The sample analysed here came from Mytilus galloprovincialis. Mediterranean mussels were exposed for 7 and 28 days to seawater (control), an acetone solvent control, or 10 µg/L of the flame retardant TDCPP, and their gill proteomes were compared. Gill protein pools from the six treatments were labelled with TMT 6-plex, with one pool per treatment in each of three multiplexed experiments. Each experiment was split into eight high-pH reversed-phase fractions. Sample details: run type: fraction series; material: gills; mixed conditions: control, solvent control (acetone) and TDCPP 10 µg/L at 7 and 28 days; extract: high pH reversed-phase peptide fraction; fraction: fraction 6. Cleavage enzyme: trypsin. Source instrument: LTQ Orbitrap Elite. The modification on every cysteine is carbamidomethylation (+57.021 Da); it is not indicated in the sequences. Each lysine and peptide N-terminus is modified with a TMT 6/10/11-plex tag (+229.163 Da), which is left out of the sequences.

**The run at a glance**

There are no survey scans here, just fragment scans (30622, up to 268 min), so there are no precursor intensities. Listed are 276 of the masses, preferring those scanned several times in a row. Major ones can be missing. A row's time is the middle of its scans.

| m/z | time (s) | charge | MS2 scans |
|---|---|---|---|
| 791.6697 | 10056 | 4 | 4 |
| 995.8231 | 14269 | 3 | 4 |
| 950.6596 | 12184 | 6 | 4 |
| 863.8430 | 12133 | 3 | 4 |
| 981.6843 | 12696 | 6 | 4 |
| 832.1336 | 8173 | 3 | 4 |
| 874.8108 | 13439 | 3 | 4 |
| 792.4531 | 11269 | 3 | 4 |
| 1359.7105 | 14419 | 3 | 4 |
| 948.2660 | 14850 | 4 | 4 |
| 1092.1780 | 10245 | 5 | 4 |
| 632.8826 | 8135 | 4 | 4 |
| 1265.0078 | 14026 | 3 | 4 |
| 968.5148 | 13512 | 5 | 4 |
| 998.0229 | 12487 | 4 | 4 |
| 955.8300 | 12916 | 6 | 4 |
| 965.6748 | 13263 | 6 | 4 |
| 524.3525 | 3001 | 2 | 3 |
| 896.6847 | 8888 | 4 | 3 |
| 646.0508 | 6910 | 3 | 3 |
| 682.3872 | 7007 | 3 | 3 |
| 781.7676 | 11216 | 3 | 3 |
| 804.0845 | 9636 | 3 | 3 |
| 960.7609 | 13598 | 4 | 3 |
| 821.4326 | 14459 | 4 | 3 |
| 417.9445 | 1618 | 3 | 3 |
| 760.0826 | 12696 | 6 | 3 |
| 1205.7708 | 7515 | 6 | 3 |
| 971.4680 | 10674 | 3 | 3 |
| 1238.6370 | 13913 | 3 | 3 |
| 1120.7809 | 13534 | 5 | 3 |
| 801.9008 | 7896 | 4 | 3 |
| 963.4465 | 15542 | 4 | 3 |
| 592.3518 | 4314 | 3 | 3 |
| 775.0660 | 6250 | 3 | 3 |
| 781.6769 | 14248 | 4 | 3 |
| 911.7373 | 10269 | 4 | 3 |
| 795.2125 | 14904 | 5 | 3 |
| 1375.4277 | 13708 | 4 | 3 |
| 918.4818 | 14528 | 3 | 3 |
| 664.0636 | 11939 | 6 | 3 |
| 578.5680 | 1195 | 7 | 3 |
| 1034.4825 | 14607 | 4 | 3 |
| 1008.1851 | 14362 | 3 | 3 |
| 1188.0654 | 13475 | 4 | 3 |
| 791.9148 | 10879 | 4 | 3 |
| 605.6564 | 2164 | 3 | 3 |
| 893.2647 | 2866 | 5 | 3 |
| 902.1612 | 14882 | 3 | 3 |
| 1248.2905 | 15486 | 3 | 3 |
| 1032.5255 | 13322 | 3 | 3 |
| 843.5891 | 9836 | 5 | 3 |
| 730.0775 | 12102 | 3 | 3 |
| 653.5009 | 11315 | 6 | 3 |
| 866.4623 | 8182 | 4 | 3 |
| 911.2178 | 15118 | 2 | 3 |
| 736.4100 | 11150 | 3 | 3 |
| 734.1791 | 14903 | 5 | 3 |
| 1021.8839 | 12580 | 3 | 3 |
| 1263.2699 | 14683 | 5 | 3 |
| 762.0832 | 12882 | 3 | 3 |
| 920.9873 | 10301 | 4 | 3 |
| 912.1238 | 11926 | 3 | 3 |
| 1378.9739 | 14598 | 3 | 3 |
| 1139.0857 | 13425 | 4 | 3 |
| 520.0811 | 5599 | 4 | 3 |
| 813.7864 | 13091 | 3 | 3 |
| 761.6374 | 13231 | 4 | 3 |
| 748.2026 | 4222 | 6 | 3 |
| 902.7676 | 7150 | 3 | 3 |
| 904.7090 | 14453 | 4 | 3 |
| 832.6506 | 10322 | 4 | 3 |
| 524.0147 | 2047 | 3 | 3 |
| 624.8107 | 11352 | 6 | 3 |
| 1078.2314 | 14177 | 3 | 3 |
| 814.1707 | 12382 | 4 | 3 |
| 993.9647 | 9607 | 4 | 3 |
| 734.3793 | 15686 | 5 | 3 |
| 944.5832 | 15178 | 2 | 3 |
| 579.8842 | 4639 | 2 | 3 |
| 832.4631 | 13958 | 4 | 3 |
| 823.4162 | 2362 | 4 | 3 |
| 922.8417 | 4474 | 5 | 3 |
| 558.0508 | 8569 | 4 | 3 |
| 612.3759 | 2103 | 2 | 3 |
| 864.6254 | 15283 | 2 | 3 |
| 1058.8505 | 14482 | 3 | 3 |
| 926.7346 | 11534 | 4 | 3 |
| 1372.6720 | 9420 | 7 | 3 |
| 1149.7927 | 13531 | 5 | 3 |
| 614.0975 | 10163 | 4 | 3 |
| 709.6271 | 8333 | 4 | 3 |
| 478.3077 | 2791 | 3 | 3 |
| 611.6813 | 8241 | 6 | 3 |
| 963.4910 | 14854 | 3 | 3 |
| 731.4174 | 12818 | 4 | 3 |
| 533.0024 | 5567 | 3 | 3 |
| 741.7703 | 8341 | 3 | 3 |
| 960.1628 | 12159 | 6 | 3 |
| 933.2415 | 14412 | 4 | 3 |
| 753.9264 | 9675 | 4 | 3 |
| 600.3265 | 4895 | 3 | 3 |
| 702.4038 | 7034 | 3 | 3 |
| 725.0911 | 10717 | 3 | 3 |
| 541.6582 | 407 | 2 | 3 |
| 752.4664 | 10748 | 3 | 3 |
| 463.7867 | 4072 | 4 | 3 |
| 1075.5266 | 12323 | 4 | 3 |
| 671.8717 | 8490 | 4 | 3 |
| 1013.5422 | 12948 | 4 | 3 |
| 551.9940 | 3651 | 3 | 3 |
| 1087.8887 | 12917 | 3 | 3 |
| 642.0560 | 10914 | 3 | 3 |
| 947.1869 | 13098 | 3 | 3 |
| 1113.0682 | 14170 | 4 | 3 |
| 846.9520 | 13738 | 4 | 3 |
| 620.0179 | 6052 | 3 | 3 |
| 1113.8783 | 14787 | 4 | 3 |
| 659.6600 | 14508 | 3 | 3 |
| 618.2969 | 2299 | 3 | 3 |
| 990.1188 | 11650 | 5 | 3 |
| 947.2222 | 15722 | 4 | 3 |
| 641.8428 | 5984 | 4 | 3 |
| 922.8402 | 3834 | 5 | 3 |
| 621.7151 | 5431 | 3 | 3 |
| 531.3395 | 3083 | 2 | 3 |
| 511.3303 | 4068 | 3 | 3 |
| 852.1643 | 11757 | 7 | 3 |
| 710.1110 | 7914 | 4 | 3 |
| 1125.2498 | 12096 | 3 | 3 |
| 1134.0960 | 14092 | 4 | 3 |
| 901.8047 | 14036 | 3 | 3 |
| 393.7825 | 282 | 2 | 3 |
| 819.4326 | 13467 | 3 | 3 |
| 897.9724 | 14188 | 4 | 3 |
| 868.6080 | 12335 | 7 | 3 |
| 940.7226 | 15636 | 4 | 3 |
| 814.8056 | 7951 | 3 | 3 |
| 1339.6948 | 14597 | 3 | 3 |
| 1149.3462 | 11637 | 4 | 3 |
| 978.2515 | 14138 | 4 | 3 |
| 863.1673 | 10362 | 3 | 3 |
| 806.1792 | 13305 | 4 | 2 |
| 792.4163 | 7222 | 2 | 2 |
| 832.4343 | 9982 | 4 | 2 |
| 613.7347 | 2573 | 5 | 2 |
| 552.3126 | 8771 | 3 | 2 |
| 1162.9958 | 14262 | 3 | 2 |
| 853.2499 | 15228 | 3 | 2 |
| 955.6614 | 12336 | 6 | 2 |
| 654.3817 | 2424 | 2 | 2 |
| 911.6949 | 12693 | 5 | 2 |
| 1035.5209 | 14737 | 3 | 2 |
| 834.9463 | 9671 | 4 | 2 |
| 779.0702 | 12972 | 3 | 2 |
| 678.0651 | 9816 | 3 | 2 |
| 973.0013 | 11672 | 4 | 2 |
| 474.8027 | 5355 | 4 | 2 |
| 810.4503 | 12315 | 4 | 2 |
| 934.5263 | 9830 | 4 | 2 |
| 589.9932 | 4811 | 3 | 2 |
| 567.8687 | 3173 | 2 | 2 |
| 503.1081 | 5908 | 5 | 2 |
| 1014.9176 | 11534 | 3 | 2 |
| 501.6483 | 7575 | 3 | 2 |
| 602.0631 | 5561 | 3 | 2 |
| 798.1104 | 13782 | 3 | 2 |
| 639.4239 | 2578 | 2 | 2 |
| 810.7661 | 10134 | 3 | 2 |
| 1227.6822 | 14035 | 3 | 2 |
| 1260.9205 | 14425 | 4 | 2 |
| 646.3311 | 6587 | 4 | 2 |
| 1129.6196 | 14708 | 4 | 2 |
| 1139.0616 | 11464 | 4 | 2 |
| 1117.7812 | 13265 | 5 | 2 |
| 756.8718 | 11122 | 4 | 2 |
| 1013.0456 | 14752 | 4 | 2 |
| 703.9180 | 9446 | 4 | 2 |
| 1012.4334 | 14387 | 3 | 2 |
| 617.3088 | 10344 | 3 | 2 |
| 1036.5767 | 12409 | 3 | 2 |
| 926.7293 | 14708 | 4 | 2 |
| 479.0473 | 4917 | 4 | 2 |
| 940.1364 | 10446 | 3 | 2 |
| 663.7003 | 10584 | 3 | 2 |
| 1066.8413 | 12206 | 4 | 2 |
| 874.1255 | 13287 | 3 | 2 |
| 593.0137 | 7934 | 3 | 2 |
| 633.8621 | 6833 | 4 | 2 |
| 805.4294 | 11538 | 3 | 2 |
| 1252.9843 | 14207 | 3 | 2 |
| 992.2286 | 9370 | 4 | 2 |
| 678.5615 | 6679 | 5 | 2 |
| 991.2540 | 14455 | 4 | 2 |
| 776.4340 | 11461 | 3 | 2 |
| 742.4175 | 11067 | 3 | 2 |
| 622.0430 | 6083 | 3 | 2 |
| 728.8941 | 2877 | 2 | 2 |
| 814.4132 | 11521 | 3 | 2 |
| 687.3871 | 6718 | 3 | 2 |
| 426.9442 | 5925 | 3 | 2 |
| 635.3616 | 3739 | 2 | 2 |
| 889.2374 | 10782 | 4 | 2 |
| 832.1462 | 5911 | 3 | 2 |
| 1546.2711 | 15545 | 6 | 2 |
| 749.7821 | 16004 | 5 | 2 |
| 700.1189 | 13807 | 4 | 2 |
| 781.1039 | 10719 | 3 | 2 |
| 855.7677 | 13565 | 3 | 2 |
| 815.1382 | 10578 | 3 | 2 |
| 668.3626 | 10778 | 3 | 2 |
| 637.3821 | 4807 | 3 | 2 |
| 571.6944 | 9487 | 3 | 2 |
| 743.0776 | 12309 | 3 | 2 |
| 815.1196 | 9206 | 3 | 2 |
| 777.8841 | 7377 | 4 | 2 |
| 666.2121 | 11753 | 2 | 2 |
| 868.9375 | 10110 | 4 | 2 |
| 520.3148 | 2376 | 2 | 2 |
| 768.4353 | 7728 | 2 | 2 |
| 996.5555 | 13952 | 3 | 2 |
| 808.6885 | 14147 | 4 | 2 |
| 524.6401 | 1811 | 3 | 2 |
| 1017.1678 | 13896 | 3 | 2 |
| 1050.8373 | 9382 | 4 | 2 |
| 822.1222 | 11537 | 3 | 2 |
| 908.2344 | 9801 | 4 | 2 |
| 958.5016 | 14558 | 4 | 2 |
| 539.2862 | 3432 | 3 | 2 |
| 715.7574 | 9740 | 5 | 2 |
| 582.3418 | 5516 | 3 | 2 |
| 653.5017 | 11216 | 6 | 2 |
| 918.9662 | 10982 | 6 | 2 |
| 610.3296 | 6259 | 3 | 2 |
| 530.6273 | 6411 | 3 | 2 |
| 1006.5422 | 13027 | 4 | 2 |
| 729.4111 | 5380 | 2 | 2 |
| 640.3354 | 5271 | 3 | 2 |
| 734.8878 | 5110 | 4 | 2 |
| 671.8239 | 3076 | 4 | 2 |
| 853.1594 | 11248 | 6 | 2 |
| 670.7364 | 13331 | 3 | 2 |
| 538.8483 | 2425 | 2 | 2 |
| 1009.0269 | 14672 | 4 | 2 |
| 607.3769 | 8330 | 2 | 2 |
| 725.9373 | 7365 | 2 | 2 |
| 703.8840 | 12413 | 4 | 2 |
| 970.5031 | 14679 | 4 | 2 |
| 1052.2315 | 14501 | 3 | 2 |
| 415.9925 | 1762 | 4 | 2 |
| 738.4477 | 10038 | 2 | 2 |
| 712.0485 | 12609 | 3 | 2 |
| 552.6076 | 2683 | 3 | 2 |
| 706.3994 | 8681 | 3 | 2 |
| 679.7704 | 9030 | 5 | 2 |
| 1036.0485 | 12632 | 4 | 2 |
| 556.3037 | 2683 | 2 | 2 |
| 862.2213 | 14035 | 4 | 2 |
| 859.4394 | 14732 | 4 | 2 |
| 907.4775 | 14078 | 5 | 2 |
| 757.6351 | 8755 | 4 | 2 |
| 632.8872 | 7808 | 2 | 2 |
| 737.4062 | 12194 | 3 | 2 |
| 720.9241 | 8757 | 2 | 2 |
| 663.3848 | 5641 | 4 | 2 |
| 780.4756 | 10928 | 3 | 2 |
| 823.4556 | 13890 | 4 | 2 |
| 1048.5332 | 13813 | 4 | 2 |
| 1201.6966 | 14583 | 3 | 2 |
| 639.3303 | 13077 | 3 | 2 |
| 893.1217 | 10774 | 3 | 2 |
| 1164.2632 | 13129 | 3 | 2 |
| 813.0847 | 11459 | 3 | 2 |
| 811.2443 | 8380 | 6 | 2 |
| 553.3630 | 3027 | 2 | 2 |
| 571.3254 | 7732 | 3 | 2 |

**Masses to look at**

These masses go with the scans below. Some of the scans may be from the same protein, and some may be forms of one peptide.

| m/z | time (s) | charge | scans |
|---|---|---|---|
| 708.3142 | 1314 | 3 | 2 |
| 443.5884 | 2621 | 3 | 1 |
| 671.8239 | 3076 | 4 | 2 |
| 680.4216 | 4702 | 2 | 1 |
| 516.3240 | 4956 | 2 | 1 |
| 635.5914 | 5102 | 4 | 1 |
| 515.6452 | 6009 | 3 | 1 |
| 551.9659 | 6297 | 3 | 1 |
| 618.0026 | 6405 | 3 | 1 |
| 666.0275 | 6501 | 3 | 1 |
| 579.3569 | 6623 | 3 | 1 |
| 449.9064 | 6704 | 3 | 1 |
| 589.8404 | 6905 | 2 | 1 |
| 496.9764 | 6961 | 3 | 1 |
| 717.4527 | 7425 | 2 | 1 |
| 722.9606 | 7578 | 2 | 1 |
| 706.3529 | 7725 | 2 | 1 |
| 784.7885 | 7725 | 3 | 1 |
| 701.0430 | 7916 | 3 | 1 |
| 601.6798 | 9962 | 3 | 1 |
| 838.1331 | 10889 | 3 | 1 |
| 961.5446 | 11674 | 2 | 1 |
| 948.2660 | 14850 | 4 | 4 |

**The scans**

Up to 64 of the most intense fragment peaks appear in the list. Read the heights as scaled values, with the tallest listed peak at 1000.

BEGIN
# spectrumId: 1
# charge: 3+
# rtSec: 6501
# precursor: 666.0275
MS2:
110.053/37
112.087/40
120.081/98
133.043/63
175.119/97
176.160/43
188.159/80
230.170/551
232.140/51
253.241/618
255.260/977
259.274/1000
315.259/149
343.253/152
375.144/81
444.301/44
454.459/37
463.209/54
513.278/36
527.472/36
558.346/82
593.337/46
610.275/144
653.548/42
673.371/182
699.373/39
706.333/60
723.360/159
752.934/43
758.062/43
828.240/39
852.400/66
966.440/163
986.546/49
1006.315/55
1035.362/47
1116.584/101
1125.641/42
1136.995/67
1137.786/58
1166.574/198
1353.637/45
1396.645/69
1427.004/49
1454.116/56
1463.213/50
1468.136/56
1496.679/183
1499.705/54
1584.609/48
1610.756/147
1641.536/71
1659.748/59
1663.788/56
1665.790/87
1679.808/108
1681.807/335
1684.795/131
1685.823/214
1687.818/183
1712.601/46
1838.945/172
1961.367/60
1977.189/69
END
Ions assigned:
112.087 → imm(R-17)
120.081 → imm(F)
133.043 → imm(C(cam))
175.119 → y1
230.170 → cleaved tag
232.140 → y2
315.259 → a1
343.253 → b1
375.144 → y3-17
444.301 → b2
463.209 → y4
558.346 → b3
610.275 → y5
673.371 → b4
706.333 → y6-17
723.360 → y6
852.400 → y7
966.440 → y8
Plausible peptides: {"ITNDKNELFACGR": "very high, 99%"}
Source protein: MD-2-related lipid-recognition domain-containing protein (MGAL_10B057999, A0A8B6HSA5)

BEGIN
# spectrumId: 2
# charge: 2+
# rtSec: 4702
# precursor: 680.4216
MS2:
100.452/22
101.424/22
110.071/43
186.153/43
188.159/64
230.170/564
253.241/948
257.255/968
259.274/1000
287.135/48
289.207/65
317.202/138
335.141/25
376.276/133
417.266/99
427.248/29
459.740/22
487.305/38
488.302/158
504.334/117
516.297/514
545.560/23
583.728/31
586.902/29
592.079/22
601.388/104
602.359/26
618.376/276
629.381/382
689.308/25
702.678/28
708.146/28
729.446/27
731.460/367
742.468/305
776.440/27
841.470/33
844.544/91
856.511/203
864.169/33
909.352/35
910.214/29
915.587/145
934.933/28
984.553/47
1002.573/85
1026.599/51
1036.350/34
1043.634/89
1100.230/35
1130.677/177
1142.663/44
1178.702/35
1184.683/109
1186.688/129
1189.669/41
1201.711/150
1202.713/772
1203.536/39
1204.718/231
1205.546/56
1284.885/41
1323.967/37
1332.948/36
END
Ions assigned:
230.170 → cleaved tag
289.207 → a1
317.202 → b1
376.276 → y1
487.305 → y2-17
504.334 → y2
601.388 → a4
618.376 → y3
629.381 → b4
731.460 → y4
742.468 → b5
856.511 → b6
1043.634 → y7
Plausible peptides: {"SIQALNQK": "very low, 25%", "SIQLANQK": "very low, 5%", "anything else": "moderate, 70%"}
The order of two neighbouring residues is in doubt.

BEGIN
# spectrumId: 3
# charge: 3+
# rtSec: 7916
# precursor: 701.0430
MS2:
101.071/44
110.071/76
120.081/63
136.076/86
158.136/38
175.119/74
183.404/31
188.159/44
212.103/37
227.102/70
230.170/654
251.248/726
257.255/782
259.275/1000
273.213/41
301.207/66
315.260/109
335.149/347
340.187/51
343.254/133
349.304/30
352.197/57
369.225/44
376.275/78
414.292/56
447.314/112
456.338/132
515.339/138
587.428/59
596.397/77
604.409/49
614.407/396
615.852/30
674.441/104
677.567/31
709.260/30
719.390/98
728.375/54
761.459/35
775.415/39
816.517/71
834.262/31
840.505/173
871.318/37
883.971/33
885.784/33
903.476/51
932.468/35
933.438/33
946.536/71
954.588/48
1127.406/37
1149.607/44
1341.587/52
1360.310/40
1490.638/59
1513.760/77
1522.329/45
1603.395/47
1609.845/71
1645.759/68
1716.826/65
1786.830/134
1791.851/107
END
Ions assigned:
120.081 → imm(F)
136.076 → imm(Y)
175.119 → y1
230.170 → cleaved tag
315.260 → a1
335.149 → y2
343.254 → b1
456.338 → b2
674.441 → b4
816.517 → b6
871.318 → y6
Plausible peptides: {"LLFAAAGKEYEDCR": "very high, 99%"}
Source protein: Prostaglandin-H2 D-isomerase / glutathione transferase (MGAL_10B070244, A0A8B6FMJ0)

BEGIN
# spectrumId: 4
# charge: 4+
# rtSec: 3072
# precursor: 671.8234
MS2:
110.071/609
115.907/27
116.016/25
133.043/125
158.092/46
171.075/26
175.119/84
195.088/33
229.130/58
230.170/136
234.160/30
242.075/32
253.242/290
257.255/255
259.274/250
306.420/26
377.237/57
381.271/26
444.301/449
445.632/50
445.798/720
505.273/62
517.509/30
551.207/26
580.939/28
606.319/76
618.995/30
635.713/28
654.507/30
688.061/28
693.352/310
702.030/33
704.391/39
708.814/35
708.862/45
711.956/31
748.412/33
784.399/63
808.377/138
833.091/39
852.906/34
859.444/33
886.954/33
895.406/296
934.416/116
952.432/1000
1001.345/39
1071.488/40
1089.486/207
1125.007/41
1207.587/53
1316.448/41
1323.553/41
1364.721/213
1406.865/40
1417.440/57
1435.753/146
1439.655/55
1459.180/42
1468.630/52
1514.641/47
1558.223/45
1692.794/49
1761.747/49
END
Ions assigned:
110.071 → imm(H)
133.043 → imm(C(cam))
158.092 → y1-17
175.119 → y1
195.088 → int. HG
229.130 → y2-17
230.170 → cleaved tag
377.237 → b1
505.273 → y5
606.319 → y6
693.352 → y7
808.377 → y8
895.406 → y9
934.416 → y10-18
952.432 → y10
1071.488 → y11-18
1089.486 → y11
1364.721 → b8
1435.753 → b9
Plausible peptides: {"FGKDNTENACHGSDSTTSAAR": "very high, 99%"}
Source protein: Nucleoside-diphosphate kinase (MGAL_10B068071, A0A8B6C6M3)

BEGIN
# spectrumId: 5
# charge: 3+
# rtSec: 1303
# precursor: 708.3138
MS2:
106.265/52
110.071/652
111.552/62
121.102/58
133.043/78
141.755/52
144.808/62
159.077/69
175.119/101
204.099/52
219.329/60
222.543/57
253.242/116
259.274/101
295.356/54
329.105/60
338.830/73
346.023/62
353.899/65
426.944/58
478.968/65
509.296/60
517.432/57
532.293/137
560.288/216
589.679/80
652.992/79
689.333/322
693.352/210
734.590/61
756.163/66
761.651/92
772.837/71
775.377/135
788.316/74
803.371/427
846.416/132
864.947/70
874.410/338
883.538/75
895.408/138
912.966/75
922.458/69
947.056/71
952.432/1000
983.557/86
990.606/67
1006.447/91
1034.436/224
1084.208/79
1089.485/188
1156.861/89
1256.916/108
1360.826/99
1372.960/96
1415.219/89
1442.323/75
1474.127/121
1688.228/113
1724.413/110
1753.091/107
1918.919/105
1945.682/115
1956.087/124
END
Against scan 4, this peptide measures about 561.34 Da lighter. Recurring here: that scan's y1, y7, y9, y10 and y11. Shifted by that mass: that scan's b8 to 803.371 (b5 here), b9 to 874.410 (b6 here).
Ions assigned:
110.071 → imm(H)
133.043 → imm(C(cam))
159.077 → int. SA
175.119 → y1
532.293 → a3
560.288 → b3
689.333 → b4
693.352 → y7
775.377 → a5
803.371 → b5
846.416 → a6
874.410 → b6
895.408 → y9
952.432 → y10
1006.447 → a7
1034.436 → b7
1089.485 → y11
Plausible peptides: {"DNTENACHGSDSTTSAAR": "very high, 99%"}
Source protein: Nucleoside-diphosphate kinase (MGAL_10B068071, A0A8B6C6M3)

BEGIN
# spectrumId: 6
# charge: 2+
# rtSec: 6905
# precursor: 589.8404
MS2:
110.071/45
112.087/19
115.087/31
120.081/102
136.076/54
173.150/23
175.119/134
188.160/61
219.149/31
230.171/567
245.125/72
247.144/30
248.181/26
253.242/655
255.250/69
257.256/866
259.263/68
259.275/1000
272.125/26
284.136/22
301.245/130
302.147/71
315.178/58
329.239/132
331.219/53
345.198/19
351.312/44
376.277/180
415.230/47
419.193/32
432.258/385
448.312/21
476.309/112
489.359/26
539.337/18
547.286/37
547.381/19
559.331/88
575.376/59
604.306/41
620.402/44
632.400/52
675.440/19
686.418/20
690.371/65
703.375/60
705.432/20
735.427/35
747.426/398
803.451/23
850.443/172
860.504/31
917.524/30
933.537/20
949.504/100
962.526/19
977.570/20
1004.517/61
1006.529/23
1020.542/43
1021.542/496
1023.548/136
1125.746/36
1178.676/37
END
Ions assigned:
112.087 → imm(R-17)
120.081 → imm(F)
175.119 → y1
230.171 → cleaved tag
245.125 → y2-17
272.125 → int. VGD
301.245 → a1
302.147 → y3-17
329.239 → b1
415.230 → y4-17
419.193 → int. FVGD
432.258 → y4
448.312 → a2
476.309 → b2
547.286 → y5
547.381 → a3
575.376 → b3
604.306 → y6
632.400 → b4
703.375 → y7
747.426 → b5
850.443 → y8
860.504 → b6
917.524 → b7
1178.676 → precursor
Plausible peptides: {"VFVGDLGSR": "very high, 99%"}
Source protein: Splicing factor, arginine/serine-rich 4/5/6 (MGAL_10B064421, A0A8B6HMD2)

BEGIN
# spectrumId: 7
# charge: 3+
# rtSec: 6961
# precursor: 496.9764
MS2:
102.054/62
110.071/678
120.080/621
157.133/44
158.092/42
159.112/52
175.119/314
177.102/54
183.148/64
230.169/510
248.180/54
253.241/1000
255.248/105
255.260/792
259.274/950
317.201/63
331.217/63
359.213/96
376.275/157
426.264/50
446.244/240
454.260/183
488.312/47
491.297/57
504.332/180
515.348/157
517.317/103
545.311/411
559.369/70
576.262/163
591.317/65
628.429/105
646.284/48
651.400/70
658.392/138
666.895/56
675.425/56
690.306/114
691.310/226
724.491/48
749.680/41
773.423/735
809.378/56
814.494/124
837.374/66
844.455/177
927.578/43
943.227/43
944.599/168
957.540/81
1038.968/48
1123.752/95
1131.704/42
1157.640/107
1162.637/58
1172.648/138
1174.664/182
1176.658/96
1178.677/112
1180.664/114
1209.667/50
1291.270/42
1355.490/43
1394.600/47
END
Ions assigned:
102.054 → imm(E)
158.092 → y1-17
175.119 → y1
230.169 → cleaved tag
331.217 → a1
359.213 → b1
446.244 → b2
491.297 → precursor-17(3+)
515.348 → y2-17
517.317 → a3
545.311 → b3
628.429 → y3-17
658.392 → b4
773.423 → b5
814.494 → y5-17
844.455 → b6
927.578 → y6-17
944.599 → y6
957.540 → b7
Plausible peptides: {"ESVLDALKR": "very high, 99%"}
Source protein: Adenosylhomocysteinase (MGAL_10B038663, A0A8B6G4Q1)

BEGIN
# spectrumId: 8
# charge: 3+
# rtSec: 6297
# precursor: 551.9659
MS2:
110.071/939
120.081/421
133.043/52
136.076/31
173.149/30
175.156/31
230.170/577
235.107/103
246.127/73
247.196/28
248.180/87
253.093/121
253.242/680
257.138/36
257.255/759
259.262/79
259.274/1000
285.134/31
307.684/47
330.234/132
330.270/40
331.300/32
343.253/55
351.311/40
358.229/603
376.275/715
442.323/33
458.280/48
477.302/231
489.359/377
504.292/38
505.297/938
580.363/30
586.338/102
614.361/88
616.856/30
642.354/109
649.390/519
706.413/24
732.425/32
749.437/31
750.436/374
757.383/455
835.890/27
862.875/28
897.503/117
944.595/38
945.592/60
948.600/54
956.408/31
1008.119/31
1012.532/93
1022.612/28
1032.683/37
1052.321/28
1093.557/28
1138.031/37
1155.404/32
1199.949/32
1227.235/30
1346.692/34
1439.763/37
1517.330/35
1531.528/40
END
Ions assigned:
110.071 → imm(H)
120.081 → imm(F)
133.043 → imm(C(cam))
230.170 → cleaved tag
253.093 → int. HD
257.138 → int. FH-28
285.134 → int. FH
330.234 → a1
358.229 → b1
376.275 → y1
477.302 → a2
489.359 → y2
505.297 → b2
614.361 → a3
642.354 → b3
649.390 → y3
732.425 → y4-18
750.436 → y4
757.383 → b4
897.503 → y5
1012.532 → y6
Plausible peptides: {"QFHDFTCIK": "very high, 99%"}
Source protein: Metalloendopeptidase (MGAL_10B084857, A0A8B6CW19)

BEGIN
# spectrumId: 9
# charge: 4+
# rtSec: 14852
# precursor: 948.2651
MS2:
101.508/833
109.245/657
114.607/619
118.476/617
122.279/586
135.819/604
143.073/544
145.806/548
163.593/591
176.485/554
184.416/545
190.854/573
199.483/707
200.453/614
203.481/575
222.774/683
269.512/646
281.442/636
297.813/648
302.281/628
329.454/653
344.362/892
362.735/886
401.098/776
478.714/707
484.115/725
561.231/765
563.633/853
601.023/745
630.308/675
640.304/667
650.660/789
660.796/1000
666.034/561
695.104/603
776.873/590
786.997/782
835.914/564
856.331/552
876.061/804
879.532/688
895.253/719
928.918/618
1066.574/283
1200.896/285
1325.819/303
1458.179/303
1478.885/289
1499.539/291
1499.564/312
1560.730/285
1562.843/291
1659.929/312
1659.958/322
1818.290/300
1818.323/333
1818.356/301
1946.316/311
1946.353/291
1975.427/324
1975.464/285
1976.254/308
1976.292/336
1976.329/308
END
Ions assigned: none
Plausible peptides: unassigned

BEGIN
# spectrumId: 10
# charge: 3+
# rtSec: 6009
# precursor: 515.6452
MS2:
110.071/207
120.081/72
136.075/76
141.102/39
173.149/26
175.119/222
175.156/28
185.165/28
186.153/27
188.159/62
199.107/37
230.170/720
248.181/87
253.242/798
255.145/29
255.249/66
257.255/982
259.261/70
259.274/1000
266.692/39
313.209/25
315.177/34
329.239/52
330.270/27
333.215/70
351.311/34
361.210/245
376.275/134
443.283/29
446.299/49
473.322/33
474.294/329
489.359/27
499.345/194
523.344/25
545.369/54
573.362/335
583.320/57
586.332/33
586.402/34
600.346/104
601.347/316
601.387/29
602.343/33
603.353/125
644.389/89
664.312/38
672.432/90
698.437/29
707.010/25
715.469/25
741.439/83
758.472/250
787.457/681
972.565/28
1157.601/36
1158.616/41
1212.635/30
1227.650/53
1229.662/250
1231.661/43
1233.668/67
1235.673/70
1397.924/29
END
Ions assigned:
175.119 → y1
230.170 → cleaved tag
266.692 → y2(2+)
333.215 → a1
361.210 → b1
446.299 → a2
474.294 → b2
545.369 → a3
573.362 → b3
644.389 → y3-17
672.432 → b4
741.439 → y4-17
758.472 → y4
787.457 → b5
972.565 → y6
Plausible peptides: {"MLVVDPEKR": "very high, 99%"}
Source protein: Stress-activated protein kinase JNK (MGAL_10B091363, A0A8B6EIQ7)

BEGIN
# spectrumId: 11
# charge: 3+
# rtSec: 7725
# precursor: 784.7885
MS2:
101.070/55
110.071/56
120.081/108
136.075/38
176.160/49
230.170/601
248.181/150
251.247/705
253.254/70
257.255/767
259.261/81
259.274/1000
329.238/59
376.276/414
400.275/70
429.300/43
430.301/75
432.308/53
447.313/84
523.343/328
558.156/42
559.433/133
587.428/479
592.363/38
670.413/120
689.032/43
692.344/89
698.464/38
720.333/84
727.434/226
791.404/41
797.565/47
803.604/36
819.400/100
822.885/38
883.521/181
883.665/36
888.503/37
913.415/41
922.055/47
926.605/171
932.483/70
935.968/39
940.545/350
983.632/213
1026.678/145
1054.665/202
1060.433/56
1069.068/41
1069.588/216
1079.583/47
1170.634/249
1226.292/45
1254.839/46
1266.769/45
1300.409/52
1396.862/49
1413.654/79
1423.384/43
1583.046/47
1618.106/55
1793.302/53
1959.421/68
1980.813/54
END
Ions assigned:
101.070 → imm(Q)
120.081 → imm(F)
230.170 → cleaved tag
376.276 → y1
523.343 → y2
559.433 → a1
587.428 → b1
670.413 → y3
727.434 → y4
797.565 → b3
883.521 → y6
926.605 → b4
940.545 → y7
983.632 → b5
1054.665 → b6
1069.588 → y8
1170.634 → y9
Plausible peptides: {"KPIEGAQTEGVGGFFK": "very high, 99%"}
Source protein: Vacuolar protein sorting-associated protein 13A/C (MGAL_10B034658, A0A8B6GVV3)

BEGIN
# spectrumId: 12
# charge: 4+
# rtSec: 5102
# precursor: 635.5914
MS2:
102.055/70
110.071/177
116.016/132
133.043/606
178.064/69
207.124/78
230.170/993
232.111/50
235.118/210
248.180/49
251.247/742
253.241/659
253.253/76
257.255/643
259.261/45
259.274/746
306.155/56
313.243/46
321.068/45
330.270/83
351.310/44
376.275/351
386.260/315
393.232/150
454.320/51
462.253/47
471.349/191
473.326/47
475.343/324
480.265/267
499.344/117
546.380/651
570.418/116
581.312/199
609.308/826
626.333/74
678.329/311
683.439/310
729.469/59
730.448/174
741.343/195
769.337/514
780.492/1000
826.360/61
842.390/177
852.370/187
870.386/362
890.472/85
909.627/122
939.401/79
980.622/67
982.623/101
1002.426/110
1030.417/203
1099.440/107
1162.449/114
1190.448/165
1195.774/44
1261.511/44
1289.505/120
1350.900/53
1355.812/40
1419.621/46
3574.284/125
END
Ions assigned:
102.055 → imm(E)
110.071 → imm(H)
133.043 → imm(C(cam))
207.124 → int. PH-28
230.170 → cleaved tag
235.118 → int. PH
306.155 → int. PHA
321.068 → int. CC
376.275 → y1
393.232 → b1
462.253 → b2-18
471.349 → int. IK
475.343 → y2
480.265 → b2
546.380 → y3
570.418 → int. VIK
581.312 → a3
609.308 → b3
683.439 → y4
730.448 → int. CVIK
741.343 → a4
769.337 → b4
780.492 → y5
842.390 → a5
852.370 → b5-18
870.386 → b5
1002.426 → a6
1030.417 → b6
1162.449 → a7
1190.448 → b7
1289.505 → b8
Plausible peptides: {"YSECTCCVIKPHAVK": "very high, 99%"}
Source protein: Nucleoside-diphosphate kinase (MGAL_10B068071, A0A8B6C6M3)

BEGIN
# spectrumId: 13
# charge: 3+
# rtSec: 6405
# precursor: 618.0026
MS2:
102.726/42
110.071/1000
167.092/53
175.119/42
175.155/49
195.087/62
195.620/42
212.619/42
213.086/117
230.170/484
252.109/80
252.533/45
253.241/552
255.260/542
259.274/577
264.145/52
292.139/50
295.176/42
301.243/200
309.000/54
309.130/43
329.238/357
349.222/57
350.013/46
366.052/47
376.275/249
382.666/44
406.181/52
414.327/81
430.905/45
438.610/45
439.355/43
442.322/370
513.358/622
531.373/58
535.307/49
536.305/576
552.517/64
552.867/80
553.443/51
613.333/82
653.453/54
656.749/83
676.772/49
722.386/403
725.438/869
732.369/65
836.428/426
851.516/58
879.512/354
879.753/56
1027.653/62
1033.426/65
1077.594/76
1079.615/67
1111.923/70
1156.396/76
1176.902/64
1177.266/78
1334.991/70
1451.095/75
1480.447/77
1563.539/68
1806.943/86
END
Ions assigned:
110.071 → imm(H)
167.092 → int. GH-28
195.087 → int. GH
213.086 → int. PD
230.170 → cleaved tag
252.109 → int. HN
292.139 → int. PGH
301.243 → a1
309.130 → int. GHN
329.238 → b1
376.275 → y1
406.181 → int. PGHN
414.327 → a2
442.322 → b2
513.358 → b3
536.305 → y2
722.386 → y3
725.438 → b5
836.428 → y4
851.516 → a7
879.512 → b7
Plausible peptides: {"VLAPDPGHNWCK": "very high, 99%"}
Source protein: Uncharacterized protein (MGAL_10B078061, A0A8B6E9B8)

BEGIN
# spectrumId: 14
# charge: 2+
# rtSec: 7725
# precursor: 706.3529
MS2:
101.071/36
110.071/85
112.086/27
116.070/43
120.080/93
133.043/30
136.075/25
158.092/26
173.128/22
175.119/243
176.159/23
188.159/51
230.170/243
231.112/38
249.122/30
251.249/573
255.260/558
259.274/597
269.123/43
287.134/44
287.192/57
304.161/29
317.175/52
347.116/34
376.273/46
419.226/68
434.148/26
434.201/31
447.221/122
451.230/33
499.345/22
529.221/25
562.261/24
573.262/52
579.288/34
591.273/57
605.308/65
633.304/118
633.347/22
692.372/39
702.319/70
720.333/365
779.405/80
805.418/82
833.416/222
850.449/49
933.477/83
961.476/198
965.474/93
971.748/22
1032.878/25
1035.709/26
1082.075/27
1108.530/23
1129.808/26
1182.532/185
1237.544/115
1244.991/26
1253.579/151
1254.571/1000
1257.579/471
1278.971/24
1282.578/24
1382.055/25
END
Ions assigned:
101.071 → imm(Q)
112.086 → imm(R-17)
120.080 → imm(F)
133.043 → imm(C(cam))
158.092 → y1-17
175.119 → y1
230.170 → cleaved tag
287.134 → y2-17
287.192 → b1
304.161 → y2
419.226 → a2
434.148 → int. CWS
434.201 → y3-17
447.221 → b2
451.230 → y3
562.261 → y4-17
579.288 → y4
605.308 → a3
633.304 → b3
692.372 → y5
702.319 → b4-18
720.333 → b4
779.405 → y6
805.418 → a5
833.416 → b5
933.477 → a6
961.476 → b6
965.474 → y7
Plausible peptides: {"GCWSLQFER": "very high, 99%"}
Source protein: Radial spoke head protein 9 homolog (MGAL_10B012726, A0A8B6GLW0)

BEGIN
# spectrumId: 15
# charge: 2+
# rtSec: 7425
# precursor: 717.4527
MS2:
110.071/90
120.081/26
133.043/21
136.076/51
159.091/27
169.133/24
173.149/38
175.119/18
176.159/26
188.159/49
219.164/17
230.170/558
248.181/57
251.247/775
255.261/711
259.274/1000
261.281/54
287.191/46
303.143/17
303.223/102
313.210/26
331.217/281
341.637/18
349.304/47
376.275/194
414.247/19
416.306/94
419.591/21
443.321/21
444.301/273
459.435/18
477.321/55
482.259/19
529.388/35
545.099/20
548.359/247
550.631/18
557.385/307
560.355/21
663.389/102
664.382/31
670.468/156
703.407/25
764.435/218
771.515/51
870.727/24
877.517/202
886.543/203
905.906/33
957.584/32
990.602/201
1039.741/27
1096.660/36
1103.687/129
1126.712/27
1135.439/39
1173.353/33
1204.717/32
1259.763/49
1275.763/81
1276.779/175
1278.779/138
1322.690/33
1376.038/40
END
Ions assigned:
230.170 → cleaved tag
303.223 → a1
331.217 → b1
376.275 → y1
416.306 → a2
444.301 → b2
477.321 → y2
529.388 → a3
548.359 → y3
557.385 → b3
663.389 → y4
670.468 → b4
764.435 → y5
771.515 → b5
877.517 → y6
886.543 → b6
957.584 → b7
990.602 → y7
1103.687 → y8
Plausible peptides: {"TILLTDATK": "very high, 99%"}
Source protein: Caspase family p20 domain-containing protein (MGAL_10B021956, A0A8B6H770)

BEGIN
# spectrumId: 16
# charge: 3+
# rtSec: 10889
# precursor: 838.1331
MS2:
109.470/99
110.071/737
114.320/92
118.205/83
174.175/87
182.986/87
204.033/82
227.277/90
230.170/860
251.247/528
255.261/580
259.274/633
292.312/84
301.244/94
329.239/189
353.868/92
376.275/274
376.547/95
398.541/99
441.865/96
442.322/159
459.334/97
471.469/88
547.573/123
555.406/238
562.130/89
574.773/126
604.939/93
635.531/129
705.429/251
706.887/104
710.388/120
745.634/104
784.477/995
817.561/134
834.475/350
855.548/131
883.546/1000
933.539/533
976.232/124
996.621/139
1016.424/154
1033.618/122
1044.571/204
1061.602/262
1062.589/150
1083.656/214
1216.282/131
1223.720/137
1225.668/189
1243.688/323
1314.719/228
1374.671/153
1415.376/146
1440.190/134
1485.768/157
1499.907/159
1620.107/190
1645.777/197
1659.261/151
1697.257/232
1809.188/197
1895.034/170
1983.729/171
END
Ions assigned:
110.071 → imm(H)
230.170 → cleaved tag
301.244 → a1
329.239 → b1
376.275 → y1
442.322 → b2
555.406 → b3
705.429 → y4
784.477 → b5
834.475 → y5
855.548 → a6
883.546 → b6
933.539 → y6
996.621 → b7
1044.571 → y7-17
1061.602 → y7
1083.656 → b8
1225.668 → b9-18
1243.688 → b9
1314.719 → b10
Plausible peptides: {"VILNDVISCAHQVESLEK": "very high, 99%"}
Source protein: Cilia- and flagella-associated protein 206 (MGAL_10B006720, A0A8B6GA24)

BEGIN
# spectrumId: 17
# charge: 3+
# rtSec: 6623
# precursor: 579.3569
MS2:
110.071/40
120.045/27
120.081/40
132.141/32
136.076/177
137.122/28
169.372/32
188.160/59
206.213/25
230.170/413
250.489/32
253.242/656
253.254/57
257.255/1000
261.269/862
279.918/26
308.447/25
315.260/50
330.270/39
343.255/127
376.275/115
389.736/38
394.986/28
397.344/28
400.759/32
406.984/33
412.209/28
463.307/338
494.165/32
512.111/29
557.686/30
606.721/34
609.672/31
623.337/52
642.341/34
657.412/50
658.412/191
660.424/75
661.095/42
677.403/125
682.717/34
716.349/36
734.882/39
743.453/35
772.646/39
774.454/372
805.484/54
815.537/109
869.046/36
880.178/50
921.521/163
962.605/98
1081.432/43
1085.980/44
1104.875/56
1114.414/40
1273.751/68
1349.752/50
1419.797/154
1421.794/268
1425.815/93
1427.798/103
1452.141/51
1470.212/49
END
Ions assigned:
120.081 → imm(F)
230.170 → cleaved tag
315.260 → a1
343.255 → b1
376.275 → y1
463.307 → y2
677.403 → y4
774.454 → y5
815.537 → b3
921.521 → y6
962.605 → b4
1273.751 → b7
Plausible peptides: {"LKDFPVDSK": "very high, 99%"}
Source protein: UBC core domain-containing protein (MGAL_10B035011, A0A8B6FGE9)

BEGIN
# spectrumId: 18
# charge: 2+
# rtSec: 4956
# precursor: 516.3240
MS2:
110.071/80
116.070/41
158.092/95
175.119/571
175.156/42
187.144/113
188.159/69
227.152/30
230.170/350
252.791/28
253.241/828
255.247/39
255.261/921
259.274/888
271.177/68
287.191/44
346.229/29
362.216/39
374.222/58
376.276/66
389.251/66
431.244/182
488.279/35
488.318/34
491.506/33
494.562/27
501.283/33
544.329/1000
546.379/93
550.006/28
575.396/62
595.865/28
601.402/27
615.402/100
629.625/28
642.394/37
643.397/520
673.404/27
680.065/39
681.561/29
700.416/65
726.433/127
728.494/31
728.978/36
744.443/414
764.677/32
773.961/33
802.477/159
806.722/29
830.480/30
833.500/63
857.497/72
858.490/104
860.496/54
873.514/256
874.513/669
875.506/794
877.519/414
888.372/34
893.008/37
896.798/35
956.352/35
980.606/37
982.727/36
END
Ions assigned:
158.092 → y1-17
175.119 → y1
230.170 → cleaved tag
271.177 → y2-17
287.191 → b1
346.229 → a2
374.222 → b2
389.251 → y3
431.244 → b3
488.318 → y4
544.329 → b4
601.402 → y5
615.402 → a5
643.397 → b5
726.433 → b6-18
744.443 → b6
Plausible peptides: {"GSGLVTLR": "very high, 99%"}
Source protein: Radial spoke head protein 9 homolog (MGAL_10B012726, A0A8B6GLW0)

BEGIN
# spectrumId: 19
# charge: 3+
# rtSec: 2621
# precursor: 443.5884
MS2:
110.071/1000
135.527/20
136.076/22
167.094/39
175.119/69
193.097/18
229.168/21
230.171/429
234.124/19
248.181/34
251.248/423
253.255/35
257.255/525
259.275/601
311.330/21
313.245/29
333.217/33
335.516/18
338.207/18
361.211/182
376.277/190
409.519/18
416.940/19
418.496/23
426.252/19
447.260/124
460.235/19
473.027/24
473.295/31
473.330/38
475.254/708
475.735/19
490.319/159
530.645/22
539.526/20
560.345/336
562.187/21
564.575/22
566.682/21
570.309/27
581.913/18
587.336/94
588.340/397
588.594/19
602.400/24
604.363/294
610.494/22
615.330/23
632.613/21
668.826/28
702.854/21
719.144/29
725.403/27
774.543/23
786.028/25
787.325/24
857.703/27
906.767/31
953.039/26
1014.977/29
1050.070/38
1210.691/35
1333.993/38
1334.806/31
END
Ions assigned:
110.071 → imm(H)
230.171 → cleaved tag
333.217 → a1
361.211 → b1
376.277 → y1
447.260 → a2
473.295 → y2-17
475.254 → b2
490.319 → y2
560.345 → a3
587.336 → y3-17
588.340 → b3
604.363 → y3
725.403 → b4
Plausible peptides: {"MNLHNNK": "very high, 99%"}
Source protein: Heat shock 70 kDa protein 12A (MGAL_10B039141, A0A8B6FMN8)

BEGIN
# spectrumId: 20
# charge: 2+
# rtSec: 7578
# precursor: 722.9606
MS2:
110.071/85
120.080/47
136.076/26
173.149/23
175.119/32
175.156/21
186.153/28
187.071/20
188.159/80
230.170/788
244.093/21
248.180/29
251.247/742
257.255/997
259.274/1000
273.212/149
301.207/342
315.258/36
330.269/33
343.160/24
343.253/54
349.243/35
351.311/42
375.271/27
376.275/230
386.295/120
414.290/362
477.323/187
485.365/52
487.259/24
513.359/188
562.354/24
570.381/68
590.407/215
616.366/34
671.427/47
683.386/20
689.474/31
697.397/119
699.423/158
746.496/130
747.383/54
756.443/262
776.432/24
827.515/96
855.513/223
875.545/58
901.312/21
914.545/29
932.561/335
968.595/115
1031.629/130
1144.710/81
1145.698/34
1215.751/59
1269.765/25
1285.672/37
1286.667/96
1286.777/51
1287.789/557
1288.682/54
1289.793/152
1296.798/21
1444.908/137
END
Ions assigned:
230.170 → cleaved tag
244.093 → int. GEG
273.212 → a1
301.207 → b1
343.160 → int. VGEG
376.275 → y1
386.295 → a2
414.290 → b2
477.323 → y2
485.365 → a3
513.359 → b3
570.381 → b4
590.407 → y3
671.427 → a5
689.474 → y4
699.423 → b5
746.496 → y5
756.443 → b6
827.515 → a7
855.513 → b7
875.545 → y6
914.545 → y7-18
932.561 → y7
968.595 → b8
1031.629 → y8
1144.710 → y9
1444.908 → precursor
Plausible peptides: {"ALVGEGVLTK": "very high, 99%"}
Source protein: Uncharacterized protein (MGAL_10B051169, A0A8B6CNN3)

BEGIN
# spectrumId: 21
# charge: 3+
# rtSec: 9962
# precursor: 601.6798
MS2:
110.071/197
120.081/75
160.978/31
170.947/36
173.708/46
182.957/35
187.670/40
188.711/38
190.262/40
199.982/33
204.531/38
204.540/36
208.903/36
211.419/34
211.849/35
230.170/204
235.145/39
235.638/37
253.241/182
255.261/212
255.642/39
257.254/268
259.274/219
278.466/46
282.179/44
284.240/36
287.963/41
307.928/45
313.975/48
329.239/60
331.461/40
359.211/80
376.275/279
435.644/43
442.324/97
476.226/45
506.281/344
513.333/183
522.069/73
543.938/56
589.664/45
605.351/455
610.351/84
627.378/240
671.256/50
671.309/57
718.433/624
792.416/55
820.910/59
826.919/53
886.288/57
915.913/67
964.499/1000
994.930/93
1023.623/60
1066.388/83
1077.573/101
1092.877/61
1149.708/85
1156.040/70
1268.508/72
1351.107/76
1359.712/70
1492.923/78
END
Ions assigned:
110.071 → imm(H)
120.081 → imm(F)
230.170 → cleaved tag
359.211 → b1
376.275 → y1
506.281 → b2
513.333 → y2
605.351 → b3
610.351 → y3-17
627.378 → y3
718.433 → b4
964.499 → b6
1077.573 → b7
Plausible peptides: {"EFVLMDLVNHK": "very high, 99%"}
Source protein: Stress-activated protein kinase JNK (MGAL_10B091363, A0A8B6EIQ7)

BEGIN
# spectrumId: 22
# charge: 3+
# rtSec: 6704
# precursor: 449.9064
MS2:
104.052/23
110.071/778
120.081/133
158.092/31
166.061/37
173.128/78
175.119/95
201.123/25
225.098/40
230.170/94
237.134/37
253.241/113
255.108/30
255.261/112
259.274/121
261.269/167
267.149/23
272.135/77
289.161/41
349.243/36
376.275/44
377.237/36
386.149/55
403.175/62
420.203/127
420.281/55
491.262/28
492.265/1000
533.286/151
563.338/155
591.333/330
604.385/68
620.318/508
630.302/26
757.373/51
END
Ions assigned:
104.052 → imm(M)
110.071 → imm(H)
120.081 → imm(F)
158.092 → y1-17
173.128 → int. SI-28
175.119 → y1
201.123 → int. SI
225.098 → int. HS
230.170 → cleaved tag
237.134 → int. VH
267.149 → y4(2+)
272.135 → y2-17
289.161 → y2
349.243 → a1
377.237 → b1
403.175 → y3-17
420.203 → y3
492.265 → b2
533.286 → y4
563.338 → a3
591.333 → b3
620.318 → y5
757.373 → y6
Plausible peptides: {"FDVHSIMNR": "very high, 99%"}
Source protein: Wiskott-Aldrich syndrome protein family member (MGAL_10B027900, A0A8B6DZU2)

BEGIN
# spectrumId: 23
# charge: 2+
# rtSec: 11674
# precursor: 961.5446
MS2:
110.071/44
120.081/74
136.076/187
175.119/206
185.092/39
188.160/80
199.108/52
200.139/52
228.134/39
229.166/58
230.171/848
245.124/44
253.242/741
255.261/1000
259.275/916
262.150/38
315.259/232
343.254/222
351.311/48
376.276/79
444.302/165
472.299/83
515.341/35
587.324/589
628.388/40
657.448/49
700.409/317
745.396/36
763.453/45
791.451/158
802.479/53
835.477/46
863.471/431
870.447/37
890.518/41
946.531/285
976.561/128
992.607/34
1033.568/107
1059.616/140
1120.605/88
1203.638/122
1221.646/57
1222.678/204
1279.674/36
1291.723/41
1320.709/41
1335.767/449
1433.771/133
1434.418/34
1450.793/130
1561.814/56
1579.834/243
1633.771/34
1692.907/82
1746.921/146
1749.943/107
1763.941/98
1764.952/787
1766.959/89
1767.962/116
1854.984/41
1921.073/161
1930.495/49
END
Ions assigned:
136.076 → imm(Y)
175.119 → y1
200.139 → int. NI-28
228.134 → int. NI
230.171 → cleaved tag
245.124 → y2-17
262.150 → y2
315.259 → a1
343.254 → b1
444.302 → a2
472.299 → b2
587.324 → b3
700.409 → b4
802.479 → y7
835.477 → a5
863.471 → b5
946.531 → y9
976.561 → b6
1033.568 → b7
1059.616 → y10
1120.605 → b8
1203.638 → b9-18
1221.646 → b9
1222.678 → y11
1335.767 → y12
1433.771 → y13-17
1450.793 → y13
1561.814 → y14-18
1579.834 → y14
Plausible peptides: {"LEDLYIGSTVNILSR": "very high, 99%"}
Source protein: Nucleoside-diphosphate kinase (MGAL_10B068071, A0A8B6C6M3)

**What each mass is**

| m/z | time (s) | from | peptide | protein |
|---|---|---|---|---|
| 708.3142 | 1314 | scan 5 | DNTENACHGSDSTTSAAR | Nucleoside-diphosphate kinase (A0A8B6C6M3) |
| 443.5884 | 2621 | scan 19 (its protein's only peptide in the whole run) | MNLHNNK | Heat shock 70 kDa protein 12A (A0A8B6FMN8) (rests on one peptide) |
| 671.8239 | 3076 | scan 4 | FGKDNTENACHGSDSTTSAAR | Nucleoside-diphosphate kinase (A0A8B6C6M3) |
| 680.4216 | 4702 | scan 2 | SIQALNQK (only a guess) | - |
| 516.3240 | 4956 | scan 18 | GSGLVTLR | Radial spoke head protein 9 homolog (A0A8B6GLW0) |
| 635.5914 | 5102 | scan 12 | YSECTCCVIKPHAVK | Nucleoside-diphosphate kinase (A0A8B6C6M3) |
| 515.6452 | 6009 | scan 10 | MLVVDPEKR | Stress-activated protein kinase JNK (A0A8B6EIQ7) |
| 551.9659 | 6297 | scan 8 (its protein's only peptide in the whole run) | QFHDFTCIK | Metalloendopeptidase (A0A8B6CW19) (rests on one peptide) |
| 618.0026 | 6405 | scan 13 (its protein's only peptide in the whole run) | VLAPDPGHNWCK | Uncharacterized protein (A0A8B6E9B8) (rests on one peptide) |
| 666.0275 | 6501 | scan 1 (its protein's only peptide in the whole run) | ITNDKNELFACGR | MD-2-related lipid-recognition domain-containing protein (A0A8B6HSA5) (rests on one peptide) |
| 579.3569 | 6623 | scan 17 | LKDFPVDSK | UBC core domain-containing protein (A0A8B6FGE9) |
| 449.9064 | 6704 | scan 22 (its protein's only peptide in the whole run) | FDVHSIMNR | Wiskott-Aldrich syndrome protein family member (A0A8B6DZU2) (rests on one peptide) |
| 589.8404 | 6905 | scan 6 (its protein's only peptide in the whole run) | VFVGDLGSR | Splicing factor, arginine/serine-rich 4/5/6 (A0A8B6HMD2) (rests on one peptide) |
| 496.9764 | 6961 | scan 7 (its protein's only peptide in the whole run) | ESVLDALKR | Adenosylhomocysteinase (A0A8B6G4Q1) (rests on one peptide) |
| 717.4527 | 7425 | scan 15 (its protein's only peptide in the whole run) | TILLTDATK | Caspase family p20 domain-containing protein (A0A8B6H770) (rests on one peptide) |
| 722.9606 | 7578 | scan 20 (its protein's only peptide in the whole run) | ALVGEGVLTK | Uncharacterized protein (A0A8B6CNN3) (rests on one peptide) |
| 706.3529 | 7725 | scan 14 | GCWSLQFER | Radial spoke head protein 9 homolog (A0A8B6GLW0) |
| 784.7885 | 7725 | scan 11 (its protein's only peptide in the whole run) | KPIEGAQTEGVGGFFK | Vacuolar protein sorting-associated protein 13A/C (A0A8B6GVV3) (rests on one peptide) |
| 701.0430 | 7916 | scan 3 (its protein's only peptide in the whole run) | LLFAAAGKEYEDCR | Prostaglandin-H2 D-isomerase / glutathione transferase (A0A8B6FMJ0) (rests on one peptide) |
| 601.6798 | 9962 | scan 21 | EFVLMDLVNHK | Stress-activated protein kinase JNK (A0A8B6EIQ7) |
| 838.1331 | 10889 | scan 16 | VILNDVISCAHQVESLEK | Cilia- and flagella-associated protein 206 (A0A8B6GA24) |
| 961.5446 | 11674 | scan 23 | LEDLYIGSTVNILSR | Nucleoside-diphosphate kinase (A0A8B6C6M3) |
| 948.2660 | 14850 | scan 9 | unknown | - |

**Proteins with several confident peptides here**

- Scans 4, 5, 12 and 23: 4 peptides of Nucleoside-diphosphate kinase (MGAL_10B068071, A0A8B6C6M3). These scans cover residues 58-72, 197-217 and 236-250 of its 378 residues.
- Scans 10 and 21: 2 peptides of Stress-activated protein kinase JNK (MGAL_10B091363, A0A8B6EIQ7). These scans cover residues 72-82 and 301-309 of its 408 residues.
- Scans 14 and 18: 2 peptides of Radial spoke head protein 9 homolog (MGAL_10B012726, A0A8B6GLW0). These scans cover residues 266-282 of its 318 residues.